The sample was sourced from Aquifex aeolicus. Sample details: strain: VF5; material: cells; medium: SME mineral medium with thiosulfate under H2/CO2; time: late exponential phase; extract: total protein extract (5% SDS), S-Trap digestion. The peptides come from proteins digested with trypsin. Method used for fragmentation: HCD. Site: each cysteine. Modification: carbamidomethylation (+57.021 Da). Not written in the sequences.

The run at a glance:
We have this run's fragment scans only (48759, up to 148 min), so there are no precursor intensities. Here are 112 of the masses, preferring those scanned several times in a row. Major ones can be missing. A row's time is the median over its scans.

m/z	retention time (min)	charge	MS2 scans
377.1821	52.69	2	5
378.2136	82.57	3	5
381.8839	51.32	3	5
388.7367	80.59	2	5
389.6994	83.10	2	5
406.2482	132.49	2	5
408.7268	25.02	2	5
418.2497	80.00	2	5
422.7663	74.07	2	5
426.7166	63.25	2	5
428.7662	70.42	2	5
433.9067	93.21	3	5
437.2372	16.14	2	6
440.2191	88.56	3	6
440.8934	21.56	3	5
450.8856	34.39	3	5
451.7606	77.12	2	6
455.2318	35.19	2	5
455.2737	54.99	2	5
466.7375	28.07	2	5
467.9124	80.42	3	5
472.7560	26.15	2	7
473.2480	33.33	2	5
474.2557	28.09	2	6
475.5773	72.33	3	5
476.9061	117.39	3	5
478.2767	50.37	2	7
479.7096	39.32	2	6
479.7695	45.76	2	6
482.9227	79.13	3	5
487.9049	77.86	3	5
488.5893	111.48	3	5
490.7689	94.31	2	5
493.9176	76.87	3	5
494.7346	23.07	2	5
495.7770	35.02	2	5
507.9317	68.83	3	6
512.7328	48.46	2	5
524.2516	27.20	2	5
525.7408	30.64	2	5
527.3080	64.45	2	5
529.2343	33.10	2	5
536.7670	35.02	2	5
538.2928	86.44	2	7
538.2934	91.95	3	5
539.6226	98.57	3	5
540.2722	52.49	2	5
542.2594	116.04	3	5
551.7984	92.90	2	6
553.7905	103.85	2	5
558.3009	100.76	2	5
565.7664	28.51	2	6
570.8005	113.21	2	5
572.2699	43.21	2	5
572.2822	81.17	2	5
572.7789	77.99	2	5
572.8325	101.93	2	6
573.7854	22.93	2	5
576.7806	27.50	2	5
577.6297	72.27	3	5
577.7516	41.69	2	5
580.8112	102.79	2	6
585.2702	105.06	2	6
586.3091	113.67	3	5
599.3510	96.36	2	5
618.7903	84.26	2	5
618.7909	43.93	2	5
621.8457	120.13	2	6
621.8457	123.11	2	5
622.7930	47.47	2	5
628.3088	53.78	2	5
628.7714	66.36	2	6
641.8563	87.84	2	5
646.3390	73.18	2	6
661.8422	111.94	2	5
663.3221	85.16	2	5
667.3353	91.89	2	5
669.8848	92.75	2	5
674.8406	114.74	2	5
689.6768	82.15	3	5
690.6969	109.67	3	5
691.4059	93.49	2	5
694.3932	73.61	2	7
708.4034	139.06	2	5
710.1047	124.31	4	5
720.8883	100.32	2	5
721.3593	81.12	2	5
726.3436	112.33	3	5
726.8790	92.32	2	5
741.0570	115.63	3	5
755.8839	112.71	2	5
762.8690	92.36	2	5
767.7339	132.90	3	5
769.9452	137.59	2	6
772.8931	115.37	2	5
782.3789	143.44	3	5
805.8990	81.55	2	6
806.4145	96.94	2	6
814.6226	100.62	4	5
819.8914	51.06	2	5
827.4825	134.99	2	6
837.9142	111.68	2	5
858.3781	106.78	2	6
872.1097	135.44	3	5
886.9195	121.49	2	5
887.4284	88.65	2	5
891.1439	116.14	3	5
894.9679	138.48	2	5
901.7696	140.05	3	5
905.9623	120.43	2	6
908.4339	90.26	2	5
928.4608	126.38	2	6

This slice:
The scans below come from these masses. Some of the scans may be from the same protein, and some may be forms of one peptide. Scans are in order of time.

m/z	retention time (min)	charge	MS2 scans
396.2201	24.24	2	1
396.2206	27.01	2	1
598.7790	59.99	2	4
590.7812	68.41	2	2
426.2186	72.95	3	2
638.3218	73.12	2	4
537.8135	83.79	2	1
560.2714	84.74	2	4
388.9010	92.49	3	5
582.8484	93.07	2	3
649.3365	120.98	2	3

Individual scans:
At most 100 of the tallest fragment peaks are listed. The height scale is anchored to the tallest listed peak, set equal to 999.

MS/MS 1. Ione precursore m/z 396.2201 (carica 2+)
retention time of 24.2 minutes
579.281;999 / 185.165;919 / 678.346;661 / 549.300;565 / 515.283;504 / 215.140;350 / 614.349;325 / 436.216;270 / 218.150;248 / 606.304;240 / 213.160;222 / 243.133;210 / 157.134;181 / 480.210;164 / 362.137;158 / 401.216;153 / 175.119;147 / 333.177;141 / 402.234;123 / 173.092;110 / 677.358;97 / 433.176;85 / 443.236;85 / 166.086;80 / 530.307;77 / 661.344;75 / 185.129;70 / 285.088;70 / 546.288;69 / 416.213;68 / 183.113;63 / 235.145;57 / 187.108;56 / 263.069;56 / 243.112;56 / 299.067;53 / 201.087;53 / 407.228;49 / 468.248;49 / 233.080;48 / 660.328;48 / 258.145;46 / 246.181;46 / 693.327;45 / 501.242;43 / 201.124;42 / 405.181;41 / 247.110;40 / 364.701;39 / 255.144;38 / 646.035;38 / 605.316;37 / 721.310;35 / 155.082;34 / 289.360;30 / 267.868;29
Candidate: IVVM[+15.9949]DAK
How sure: 0.99
Marked peaks:
218.150 → y2
333.177 → y3
480.210 → y4
579.281 → y5
678.346 → y6
213.160 → b2
201.124 → y2-NH3
416.213 → y4-CH4SO
515.283 → y5-CH4SO
614.349 → y6-CH4SO
185.165 → a2
362.137 → int(VM[+15.9949]D)
433.176 → int(VM[+15.9949]DA)

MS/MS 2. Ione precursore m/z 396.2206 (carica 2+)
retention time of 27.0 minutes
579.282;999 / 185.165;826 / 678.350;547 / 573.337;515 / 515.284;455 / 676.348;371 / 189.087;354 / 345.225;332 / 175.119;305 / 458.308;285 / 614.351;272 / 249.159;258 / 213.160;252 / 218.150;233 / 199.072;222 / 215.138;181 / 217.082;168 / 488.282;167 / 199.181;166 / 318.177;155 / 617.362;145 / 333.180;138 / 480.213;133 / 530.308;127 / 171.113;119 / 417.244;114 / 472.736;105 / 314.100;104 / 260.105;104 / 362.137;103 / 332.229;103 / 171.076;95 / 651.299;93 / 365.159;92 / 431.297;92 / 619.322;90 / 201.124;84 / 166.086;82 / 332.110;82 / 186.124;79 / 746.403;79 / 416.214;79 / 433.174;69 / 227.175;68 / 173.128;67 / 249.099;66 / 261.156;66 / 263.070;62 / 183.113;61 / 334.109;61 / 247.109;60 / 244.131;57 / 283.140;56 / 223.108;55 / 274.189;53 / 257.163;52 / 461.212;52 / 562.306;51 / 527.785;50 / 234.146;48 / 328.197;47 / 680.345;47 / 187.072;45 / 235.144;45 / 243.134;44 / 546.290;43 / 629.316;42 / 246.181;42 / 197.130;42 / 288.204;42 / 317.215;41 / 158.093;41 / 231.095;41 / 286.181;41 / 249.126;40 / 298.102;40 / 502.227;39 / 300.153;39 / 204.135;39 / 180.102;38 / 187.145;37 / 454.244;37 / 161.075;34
Same precursor as scan 1, but 3 min later. The peaks in common include scan 1's b2, y2, y3, y4, y5 and y6.
Candidate: IVVM[+15.9949]DAK
How sure: 0.99
Marked peaks:
218.150 → y2
333.180 → y3
480.213 → y4
579.282 → y5
678.350 → y6
213.160 → b2
201.124 → y2-NH3
416.214 → y4-CH4SO
515.284 → y5-CH4SO
614.351 → y6-CH4SO
185.165 → a2
334.109 → int(M[+15.9949]DA)
362.137 → int(VM[+15.9949]D)
433.174 → int(VM[+15.9949]DA)
Another precursor seems to contribute: IGMAVGNK/2 at m/z 395.22, with b2 171.113, y2 261.156, y3 318.177, y4 417.244, y5 488.282, y6 619.322, y7 676.348

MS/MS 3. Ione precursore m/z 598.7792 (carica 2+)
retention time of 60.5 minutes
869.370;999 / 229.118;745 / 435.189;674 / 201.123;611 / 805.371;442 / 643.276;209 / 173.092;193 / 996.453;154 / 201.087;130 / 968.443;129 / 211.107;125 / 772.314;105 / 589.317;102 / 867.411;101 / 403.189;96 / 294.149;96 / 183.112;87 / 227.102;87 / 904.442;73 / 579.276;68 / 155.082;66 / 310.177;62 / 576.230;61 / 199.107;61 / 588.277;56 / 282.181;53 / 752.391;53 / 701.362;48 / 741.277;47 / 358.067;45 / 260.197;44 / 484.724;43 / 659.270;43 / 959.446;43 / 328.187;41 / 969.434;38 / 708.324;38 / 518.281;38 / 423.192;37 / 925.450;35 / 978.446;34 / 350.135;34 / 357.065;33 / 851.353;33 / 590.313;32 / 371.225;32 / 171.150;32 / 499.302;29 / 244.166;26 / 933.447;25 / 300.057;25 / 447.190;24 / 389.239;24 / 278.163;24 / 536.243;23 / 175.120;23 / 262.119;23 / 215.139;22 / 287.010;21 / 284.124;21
Candidate: EVVPEGYEM[+15.9949]K
How sure: 0.99
Marked peaks:
294.149 → y2
423.192 → y3
643.276 → y5
772.314 → y6
869.370 → y7
435.189 → y7++
968.443 → y8
484.724 → y8++
229.118 → b2
328.187 → b3
579.276 → y5-CH4SO
708.324 → y6-CH4SO
805.371 → y7-CH4SO
851.353 → y7-H2O
403.189 → y7-CH4SO++
904.442 → y8-CH4SO
211.107 → b2-H2O
310.177 → b3-H2O
201.123 → a2
199.107 → int(PE-CO)
227.102 → int(PE)
284.124 → int(PEG)
350.135 → int(EGY)
447.190 → int(PEGY)
576.230 → int(PEGYE)

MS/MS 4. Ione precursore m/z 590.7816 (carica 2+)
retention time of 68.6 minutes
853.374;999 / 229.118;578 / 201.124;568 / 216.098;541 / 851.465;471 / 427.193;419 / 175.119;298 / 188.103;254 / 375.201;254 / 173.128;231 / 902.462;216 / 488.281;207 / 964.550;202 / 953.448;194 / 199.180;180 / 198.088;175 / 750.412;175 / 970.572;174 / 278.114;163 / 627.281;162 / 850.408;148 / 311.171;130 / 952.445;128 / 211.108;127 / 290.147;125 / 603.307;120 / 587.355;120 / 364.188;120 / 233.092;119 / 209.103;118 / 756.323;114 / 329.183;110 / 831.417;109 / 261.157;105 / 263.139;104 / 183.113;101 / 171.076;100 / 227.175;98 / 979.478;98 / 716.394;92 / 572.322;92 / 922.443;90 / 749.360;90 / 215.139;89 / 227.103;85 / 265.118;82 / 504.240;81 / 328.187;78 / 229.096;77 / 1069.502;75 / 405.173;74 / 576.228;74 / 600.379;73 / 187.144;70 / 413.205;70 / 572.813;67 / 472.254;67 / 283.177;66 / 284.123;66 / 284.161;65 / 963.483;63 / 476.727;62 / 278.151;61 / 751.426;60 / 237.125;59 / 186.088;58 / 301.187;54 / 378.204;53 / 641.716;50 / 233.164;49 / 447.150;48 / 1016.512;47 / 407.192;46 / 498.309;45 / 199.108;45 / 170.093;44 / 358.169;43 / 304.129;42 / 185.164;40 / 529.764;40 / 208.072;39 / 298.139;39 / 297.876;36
Relative to scan 3, this peptide measures about 16.00 Da lighter. Shared peaks include that scan's b2 and b3. Moved by the same mass: scan 3's y2 to 278.151, y3 to 407.192, y5 to 627.281, y6 to 756.323, y7 to 853.374.
Candidate: EVVPEGYEMK
How sure: 0.99
Marked peaks:
278.151 → y2
407.192 → y3
627.281 → y5
756.323 → y6
853.374 → y7
427.193 → y7++
952.445 → y8
476.727 → y8++
229.118 → b2
328.187 → b3
211.108 → b2-H2O
201.124 → a2
284.123 → int(PEG)
576.228 → int(PEGYE)
Another precursor seems to contribute: NTITYVINNK/2 at m/z 590.32, with b2 216.098, y2 261.157, b3 329.183, y3 375.201, y4 488.281, y5 587.355, y6 750.412, y7 851.465, y8 964.550

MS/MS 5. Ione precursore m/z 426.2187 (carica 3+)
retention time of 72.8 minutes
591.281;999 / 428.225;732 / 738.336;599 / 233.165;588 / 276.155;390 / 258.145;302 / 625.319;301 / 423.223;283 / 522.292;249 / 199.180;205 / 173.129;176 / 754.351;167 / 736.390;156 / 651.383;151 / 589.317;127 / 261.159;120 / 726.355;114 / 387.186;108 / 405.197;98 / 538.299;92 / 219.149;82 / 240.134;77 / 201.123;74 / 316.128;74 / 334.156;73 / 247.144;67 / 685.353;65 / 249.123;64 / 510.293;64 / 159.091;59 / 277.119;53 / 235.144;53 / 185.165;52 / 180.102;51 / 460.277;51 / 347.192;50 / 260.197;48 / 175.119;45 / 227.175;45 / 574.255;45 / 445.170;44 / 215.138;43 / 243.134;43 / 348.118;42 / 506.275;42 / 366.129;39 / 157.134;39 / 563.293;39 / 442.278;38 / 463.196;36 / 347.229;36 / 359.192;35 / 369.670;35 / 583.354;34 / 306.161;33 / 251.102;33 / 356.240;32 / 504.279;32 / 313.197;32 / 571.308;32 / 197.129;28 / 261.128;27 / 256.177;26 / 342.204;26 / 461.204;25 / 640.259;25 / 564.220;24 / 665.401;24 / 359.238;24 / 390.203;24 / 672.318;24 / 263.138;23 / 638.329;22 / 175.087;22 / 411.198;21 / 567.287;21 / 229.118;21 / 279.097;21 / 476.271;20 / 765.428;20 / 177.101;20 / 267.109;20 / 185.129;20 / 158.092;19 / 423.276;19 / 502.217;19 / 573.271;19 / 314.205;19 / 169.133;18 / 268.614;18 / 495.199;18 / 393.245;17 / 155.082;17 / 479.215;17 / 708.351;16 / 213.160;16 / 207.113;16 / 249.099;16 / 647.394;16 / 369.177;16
Candidate: RVGDYYVFEK as its M+1 isotope
How sure: 0.99
Marked peaks:
276.155 → y2
423.223 → y3
522.292 → y4
685.353 → y5
256.177 → b2
313.197 → b3
428.225 → b4
754.351 → b6
258.145 → y2-H2O
504.279 → y4-H2O
411.198 → b4-NH3
726.355 → a6
573.271 → int(YYVF)

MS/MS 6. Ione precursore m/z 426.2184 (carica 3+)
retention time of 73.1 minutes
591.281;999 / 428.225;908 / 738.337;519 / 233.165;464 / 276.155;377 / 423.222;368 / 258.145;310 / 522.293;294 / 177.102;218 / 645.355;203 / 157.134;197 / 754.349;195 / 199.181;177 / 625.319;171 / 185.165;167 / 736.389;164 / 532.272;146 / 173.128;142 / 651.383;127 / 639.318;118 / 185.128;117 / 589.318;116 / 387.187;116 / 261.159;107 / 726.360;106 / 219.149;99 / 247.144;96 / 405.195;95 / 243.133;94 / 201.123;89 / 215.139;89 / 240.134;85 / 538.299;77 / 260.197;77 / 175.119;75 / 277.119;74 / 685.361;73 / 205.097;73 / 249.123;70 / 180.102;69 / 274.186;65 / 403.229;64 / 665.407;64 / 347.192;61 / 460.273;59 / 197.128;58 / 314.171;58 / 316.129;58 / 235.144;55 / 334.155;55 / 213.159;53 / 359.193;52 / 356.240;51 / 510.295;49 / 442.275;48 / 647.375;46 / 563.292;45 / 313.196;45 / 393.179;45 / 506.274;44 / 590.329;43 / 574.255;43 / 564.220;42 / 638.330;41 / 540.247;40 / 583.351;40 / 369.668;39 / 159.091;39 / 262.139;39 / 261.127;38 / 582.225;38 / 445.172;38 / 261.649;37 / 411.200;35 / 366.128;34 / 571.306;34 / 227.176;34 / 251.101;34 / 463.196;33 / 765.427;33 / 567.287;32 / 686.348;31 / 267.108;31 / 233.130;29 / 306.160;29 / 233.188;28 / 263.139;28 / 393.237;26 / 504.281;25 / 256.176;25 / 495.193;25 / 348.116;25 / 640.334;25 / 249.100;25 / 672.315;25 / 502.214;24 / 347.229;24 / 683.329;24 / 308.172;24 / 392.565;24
Candidate: RVGDYYVFEK as its M+1 isotope
How sure: 0.99
Marked peaks:
276.155 → y2
423.222 → y3
522.293 → y4
261.649 → y4++
685.361 → y5
256.176 → b2
313.196 → b3
428.225 → b4
591.281 → b5
754.349 → b6
258.145 → y2-H2O
504.281 → y4-H2O
411.200 → b4-NH3
574.255 → b5-NH3
563.292 → a5

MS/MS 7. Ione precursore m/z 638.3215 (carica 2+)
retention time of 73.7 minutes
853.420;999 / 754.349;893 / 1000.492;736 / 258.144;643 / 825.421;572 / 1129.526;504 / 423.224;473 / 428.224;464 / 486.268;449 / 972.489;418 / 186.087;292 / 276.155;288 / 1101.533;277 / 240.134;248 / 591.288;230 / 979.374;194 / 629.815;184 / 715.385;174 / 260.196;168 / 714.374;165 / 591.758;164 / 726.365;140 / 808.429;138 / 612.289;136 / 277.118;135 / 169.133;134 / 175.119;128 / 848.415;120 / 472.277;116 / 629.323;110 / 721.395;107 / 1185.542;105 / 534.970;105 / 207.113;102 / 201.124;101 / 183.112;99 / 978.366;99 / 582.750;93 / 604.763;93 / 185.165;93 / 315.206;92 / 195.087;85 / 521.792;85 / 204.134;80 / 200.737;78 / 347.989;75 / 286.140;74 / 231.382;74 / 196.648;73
Candidate: RVGDYYVFEK
How sure: 0.99
Marked peaks:
276.155 → y2
423.224 → y3
848.415 → y6
428.224 → b4
591.288 → b5
754.349 → b6
853.420 → b7
1000.492 → b8
1129.526 → b9
258.144 → y2-H2O
1101.533 → y9-H2O
825.421 → a7
972.489 → a8
629.323 → p-H2O++
629.815 → p-NH3++
277.118 → int(FE)

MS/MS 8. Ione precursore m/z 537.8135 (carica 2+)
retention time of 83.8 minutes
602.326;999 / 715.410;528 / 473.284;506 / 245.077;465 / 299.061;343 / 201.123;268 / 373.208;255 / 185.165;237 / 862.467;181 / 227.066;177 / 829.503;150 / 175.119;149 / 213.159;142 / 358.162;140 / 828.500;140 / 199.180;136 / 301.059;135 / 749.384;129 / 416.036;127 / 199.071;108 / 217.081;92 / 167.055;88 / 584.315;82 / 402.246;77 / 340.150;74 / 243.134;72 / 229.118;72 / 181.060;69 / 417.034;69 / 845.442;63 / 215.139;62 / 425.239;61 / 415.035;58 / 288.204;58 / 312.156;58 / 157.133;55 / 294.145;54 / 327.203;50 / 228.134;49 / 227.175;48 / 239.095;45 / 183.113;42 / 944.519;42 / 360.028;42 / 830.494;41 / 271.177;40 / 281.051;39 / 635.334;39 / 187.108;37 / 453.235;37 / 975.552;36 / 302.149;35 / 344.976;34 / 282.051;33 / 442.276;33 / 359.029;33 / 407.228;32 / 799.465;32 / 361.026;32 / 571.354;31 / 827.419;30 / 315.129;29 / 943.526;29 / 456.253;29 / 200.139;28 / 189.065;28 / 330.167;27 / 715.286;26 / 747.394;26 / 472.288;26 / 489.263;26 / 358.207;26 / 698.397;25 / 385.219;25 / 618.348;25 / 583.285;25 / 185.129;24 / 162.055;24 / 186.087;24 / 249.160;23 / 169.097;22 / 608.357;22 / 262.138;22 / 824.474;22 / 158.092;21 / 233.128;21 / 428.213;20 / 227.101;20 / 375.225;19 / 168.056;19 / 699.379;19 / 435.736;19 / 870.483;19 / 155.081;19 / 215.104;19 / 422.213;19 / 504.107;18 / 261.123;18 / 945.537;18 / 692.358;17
Candidate: VLINVYPEK
How sure: 0.90
Marked peaks:
373.208 → y3
635.334 → y5
749.384 → y6
862.467 → y7
975.552 → y8
213.159 → b2
799.465 → b7
845.442 → y7-NH3
185.165 → a2
Another precursor seems to contribute: EDLLEANIR/2 at m/z 536.79, with y1 175.119, b2 245.077, y2 288.204, b3 358.162, y3 402.246, y4 473.284, y5 602.326, y6 715.410, y8 943.526

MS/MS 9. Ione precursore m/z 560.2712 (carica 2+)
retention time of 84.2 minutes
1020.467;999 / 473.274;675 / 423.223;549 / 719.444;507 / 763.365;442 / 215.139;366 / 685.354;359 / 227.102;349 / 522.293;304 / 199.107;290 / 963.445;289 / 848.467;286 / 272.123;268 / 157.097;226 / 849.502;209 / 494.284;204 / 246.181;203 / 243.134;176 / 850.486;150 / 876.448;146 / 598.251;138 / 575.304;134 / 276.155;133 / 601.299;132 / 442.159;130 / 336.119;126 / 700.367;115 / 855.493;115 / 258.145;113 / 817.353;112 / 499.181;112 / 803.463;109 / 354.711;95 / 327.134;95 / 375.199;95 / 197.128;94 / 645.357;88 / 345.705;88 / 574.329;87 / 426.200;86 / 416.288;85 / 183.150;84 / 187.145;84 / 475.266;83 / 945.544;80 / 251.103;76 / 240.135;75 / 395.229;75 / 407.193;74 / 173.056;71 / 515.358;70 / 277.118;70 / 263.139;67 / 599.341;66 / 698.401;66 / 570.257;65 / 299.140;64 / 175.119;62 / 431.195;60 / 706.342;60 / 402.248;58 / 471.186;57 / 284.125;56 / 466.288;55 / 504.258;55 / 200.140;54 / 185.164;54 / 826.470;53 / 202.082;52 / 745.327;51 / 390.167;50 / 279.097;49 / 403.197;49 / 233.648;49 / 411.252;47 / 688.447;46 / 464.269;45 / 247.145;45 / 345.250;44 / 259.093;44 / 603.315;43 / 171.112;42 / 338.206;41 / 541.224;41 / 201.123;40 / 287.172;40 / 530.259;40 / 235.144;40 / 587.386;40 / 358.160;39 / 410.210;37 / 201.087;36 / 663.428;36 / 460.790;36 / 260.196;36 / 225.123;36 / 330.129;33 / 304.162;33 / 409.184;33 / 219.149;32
Compared with scan 7, the neutral mass is about 156.10 Da lighter. The peaks in common include scan 7's y2 and y3. Moved by the same mass: scan 7's b4 to 272.123 (b3 here), b6 to 598.251 (b5 here).
Candidate: VGDYYVFEK
How sure: 0.99
Marked peaks:
276.155 → y2
423.223 → y3
522.293 → y4
685.354 → y5
963.445 → y7
1020.467 → y8
157.097 → b2
272.123 → b3
598.251 → b5
258.145 → y2-H2O
570.257 → a5
336.119 → int(GDY)
410.210 → int(YVF)
426.200 → int(YYV)
442.159 → int(DYY)
499.181 → int(GDYY)
Another precursor seems to contribute: KIVEEVQPIAEANIK/3 at m/z 560.99, with y2 260.196, b5 599.341, y6 645.357, b7 826.470, y8 855.493

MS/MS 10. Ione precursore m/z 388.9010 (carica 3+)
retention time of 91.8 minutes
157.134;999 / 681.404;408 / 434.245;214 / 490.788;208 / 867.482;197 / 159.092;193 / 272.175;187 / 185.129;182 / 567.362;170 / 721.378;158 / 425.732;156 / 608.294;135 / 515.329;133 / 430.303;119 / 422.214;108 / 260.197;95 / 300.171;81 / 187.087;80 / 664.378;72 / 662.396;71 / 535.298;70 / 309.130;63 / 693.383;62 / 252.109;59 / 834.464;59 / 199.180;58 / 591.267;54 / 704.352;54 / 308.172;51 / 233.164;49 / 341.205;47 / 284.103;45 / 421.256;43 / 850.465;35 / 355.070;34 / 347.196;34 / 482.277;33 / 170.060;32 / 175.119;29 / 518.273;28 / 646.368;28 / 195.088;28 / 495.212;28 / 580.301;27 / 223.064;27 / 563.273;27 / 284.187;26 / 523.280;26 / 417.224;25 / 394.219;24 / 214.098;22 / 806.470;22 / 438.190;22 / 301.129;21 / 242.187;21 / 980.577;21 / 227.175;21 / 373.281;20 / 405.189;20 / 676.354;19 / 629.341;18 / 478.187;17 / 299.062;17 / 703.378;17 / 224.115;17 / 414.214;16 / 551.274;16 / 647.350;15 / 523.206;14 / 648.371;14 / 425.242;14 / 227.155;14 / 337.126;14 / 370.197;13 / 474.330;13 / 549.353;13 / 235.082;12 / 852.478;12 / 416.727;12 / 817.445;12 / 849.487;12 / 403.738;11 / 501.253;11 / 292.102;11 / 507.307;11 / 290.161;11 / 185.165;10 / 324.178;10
Candidate: AILWNHGILK
How sure: 0.99
Marked peaks:
260.197 → y2
373.281 → y3
430.303 → y4
567.362 → y5
284.187 → y5++
681.404 → y6
341.205 → y6++
867.482 → y7
434.245 → y7++
980.577 → y8
490.788 → y8++
185.129 → b2
242.187 → y2-H2O
664.378 → y6-NH3
850.465 → y7-NH3
425.732 → y7-NH3++
482.277 → y8-NH3++
157.134 → a2
195.088 → int(HG)
199.180 → int(IL-CO)
224.115 → int(NH-CO)
227.175 → int(IL)
252.109 → int(NH)
272.175 → int(LW-CO)
300.171 → int(LW)
301.129 → int(WN)
308.172 → int(HGI)
309.130 → int(NHG)
414.214 → int(LWN)
421.256 → int(HGIL)
422.214 → int(NHGI)
438.190 → int(WNH)
495.212 → int(WNHG)
551.274 → int(LWNH)
159.092 → immonium W

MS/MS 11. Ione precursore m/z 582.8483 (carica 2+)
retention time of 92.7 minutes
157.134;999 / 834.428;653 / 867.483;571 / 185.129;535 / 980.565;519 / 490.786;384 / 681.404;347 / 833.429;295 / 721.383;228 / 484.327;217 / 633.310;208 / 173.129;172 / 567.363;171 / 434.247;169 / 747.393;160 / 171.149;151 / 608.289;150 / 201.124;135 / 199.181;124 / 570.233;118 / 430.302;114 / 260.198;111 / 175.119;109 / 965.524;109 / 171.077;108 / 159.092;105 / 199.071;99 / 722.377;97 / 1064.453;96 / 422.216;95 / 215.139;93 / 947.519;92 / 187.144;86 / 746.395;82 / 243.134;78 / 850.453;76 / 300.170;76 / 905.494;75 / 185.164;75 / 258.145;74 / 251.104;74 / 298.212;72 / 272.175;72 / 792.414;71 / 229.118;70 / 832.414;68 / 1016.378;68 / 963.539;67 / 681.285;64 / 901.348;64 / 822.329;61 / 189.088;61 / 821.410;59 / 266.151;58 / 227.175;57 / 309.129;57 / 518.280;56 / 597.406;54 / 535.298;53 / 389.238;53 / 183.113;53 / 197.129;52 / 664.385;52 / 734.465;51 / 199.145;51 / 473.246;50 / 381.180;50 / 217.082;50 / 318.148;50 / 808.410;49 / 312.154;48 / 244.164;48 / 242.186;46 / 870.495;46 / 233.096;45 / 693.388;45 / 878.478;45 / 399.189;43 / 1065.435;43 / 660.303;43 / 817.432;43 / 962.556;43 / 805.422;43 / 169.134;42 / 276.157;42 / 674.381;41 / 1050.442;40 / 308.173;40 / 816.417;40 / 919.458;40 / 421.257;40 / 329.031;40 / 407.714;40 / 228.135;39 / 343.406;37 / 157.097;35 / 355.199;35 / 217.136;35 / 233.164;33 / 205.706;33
Same neutral mass as scan 10, at another charge. Shared peaks include that scan's y2, y4, y5, y6, y7, y7++, y8 and y8++.
Candidate: AILWNHGILK
How sure: 0.99
Marked peaks:
260.198 → y2
430.302 → y4
567.363 → y5
681.404 → y6
867.483 → y7
434.247 → y7++
980.565 → y8
490.786 → y8++
185.129 → b2
298.212 → b3
792.414 → b7
905.494 → b8
242.186 → y2-H2O
664.385 → y6-NH3
850.453 → y7-NH3
963.539 → y8-NH3
157.134 → a2
308.173 → int(HGI)
309.129 → int(NHG)
421.257 → int(HGIL)
422.216 → int(NHGI)
159.092 → immonium W

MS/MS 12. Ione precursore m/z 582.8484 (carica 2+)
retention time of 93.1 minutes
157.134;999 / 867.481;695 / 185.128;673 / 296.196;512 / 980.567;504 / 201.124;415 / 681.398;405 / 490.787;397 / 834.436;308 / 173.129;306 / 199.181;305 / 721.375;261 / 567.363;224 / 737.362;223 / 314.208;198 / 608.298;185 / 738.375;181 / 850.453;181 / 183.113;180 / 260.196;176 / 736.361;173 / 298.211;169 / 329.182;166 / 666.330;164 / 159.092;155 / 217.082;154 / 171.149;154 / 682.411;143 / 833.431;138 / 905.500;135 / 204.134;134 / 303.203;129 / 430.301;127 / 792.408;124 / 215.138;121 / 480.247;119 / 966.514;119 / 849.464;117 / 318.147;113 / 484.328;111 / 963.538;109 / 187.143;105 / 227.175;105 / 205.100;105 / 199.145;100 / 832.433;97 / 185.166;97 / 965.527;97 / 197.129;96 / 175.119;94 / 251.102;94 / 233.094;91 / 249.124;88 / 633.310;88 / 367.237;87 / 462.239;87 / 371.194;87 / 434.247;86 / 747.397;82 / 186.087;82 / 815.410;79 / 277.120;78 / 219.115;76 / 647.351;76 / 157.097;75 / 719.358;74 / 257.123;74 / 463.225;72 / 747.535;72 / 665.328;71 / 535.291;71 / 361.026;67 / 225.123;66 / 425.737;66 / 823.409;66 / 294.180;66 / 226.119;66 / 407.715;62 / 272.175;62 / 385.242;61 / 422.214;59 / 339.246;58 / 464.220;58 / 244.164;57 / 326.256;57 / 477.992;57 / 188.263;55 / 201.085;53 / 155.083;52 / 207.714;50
The same precursor as scan 11 and at about the same time. The peaks in common include scan 11's y2, y4, y5, y6, y7, y7++, y8 and y8++.
Candidate: AILWNHGILK
How sure: 0.99
Marked peaks:
260.196 → y2
430.301 → y4
567.363 → y5
681.398 → y6
867.481 → y7
434.247 → y7++
980.567 → y8
490.787 → y8++
185.128 → b2
298.211 → b3
792.408 → b7
905.500 → b8
850.453 → y7-NH3
425.737 → y7-NH3++
963.538 → y8-NH3
157.134 → a2
422.214 → int(NHGI)
159.092 → immonium W

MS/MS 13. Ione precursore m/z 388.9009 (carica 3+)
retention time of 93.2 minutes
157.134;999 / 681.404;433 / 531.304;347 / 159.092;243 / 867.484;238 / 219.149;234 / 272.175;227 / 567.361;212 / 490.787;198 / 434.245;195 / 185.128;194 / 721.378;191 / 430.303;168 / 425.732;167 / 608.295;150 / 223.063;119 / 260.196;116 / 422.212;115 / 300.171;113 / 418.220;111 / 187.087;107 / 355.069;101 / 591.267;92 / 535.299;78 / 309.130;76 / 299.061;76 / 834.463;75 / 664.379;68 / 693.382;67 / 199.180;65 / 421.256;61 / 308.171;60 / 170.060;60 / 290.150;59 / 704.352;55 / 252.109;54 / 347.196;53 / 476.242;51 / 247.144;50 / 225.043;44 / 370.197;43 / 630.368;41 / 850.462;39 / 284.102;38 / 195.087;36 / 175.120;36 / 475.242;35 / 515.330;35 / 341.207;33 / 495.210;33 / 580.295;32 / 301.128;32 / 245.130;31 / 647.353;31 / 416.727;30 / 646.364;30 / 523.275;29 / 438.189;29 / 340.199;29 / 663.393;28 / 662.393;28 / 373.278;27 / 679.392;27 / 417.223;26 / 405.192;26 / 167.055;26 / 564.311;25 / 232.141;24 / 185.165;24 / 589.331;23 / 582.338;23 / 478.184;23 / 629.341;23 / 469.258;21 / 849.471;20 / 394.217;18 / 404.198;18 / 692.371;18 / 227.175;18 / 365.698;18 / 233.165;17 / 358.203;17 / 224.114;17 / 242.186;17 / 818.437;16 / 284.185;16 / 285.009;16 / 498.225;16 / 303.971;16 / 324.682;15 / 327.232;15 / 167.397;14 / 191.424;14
The same precursor as scan 10. Shared peaks include that scan's y4, y5, y5++, y6, y6++, y7, y7++ and y8++.
Candidate: AILWNHGILK
How sure: 0.99
Marked peaks:
260.196 → y2
373.278 → y3
430.303 → y4
567.361 → y5
284.185 → y5++
681.404 → y6
341.207 → y6++
867.484 → y7
434.245 → y7++
490.787 → y8++
185.128 → b2
242.186 → y2-H2O
664.379 → y6-NH3
850.462 → y7-NH3
425.732 → y7-NH3++
157.134 → a2
195.087 → int(HG)
199.180 → int(IL-CO)
224.114 → int(NH-CO)
227.175 → int(IL)
252.109 → int(NH)
272.175 → int(LW-CO)
300.171 → int(LW)
301.128 → int(WN)
308.171 → int(HGI)
309.130 → int(NHG)
421.256 → int(HGIL)
422.212 → int(NHGI)
438.189 → int(WNH)
495.210 → int(WNHG)
159.092 → immonium W

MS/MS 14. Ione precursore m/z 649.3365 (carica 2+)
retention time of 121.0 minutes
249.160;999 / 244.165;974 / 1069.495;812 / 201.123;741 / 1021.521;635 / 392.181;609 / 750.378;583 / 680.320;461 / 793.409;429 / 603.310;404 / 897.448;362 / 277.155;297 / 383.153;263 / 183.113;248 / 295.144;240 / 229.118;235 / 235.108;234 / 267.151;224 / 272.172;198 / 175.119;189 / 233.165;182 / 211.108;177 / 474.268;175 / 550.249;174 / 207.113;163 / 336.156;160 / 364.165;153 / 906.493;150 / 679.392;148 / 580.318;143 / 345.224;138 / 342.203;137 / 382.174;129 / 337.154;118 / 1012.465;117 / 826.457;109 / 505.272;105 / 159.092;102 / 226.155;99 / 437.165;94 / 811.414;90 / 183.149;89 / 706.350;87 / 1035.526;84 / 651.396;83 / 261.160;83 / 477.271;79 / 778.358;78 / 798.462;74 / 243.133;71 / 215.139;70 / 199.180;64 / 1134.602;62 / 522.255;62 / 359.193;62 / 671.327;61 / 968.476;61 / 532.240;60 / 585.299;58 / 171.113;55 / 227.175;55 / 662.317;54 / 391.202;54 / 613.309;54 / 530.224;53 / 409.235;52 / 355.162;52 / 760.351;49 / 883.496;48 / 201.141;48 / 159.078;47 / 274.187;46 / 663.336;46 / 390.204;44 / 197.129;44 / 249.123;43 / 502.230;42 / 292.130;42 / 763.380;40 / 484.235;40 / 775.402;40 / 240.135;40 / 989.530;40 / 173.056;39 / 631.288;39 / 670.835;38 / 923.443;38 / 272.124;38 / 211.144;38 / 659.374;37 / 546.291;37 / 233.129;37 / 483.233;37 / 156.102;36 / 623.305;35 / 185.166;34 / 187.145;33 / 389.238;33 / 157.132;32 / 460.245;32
Candidate: YIDILGTYDPK
How sure: 0.99
Marked peaks:
244.165 → y2
359.193 → y3
522.255 → y4
623.305 → y5
680.320 → y6
793.409 → y7
906.493 → y8
1021.521 → y9
1134.602 → y10
277.155 → b2
392.181 → b3
505.272 → b4
226.155 → y2-H2O
662.317 → y6-H2O
775.402 → y7-H2O
249.160 → a2
477.271 → a4
342.203 → int(IDI)
437.165 → int(GTYD)
Another precursor seems to contribute: EVGDFFEEAVR/2 at m/z 649.31, with y1 175.119, b2 229.118, y2 274.187, y3 345.224, y4 474.268, y5 603.310, y6 750.378, y7 897.448, y9 1069.495

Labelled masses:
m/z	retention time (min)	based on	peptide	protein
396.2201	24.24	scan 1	IVVM[+15.9949]DAK	rpsP
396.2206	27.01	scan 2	IVVM[+15.9949]DAK	rpsP
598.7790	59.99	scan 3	EVVPEGYEM[+15.9949]K	rpsP
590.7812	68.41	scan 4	EVVPEGYEMK	rpsP
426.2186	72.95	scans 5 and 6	RVGDYYVFEK as its M+1 isotope	rpsP
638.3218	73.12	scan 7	RVGDYYVFEK	rpsP
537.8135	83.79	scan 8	VLINVYPEK	rpsP
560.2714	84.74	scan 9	VGDYYVFEK	rpsP
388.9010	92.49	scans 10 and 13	AILWNHGILK	rpsP
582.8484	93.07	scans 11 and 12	AILWNHGILK	rpsP
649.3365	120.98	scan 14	YIDILGTYDPK	rpsP

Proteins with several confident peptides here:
- Scans 1, 2, 3, 4, 5, 6, 7, 8, 9, 10, 11, 12, 13 and 14: 7 peptides of Small ribosomal subunit protein bS16 (rpsP, O66523). These scans cover residues 20-26, 33-43, 46-54 and 71-100 of its 112 residues.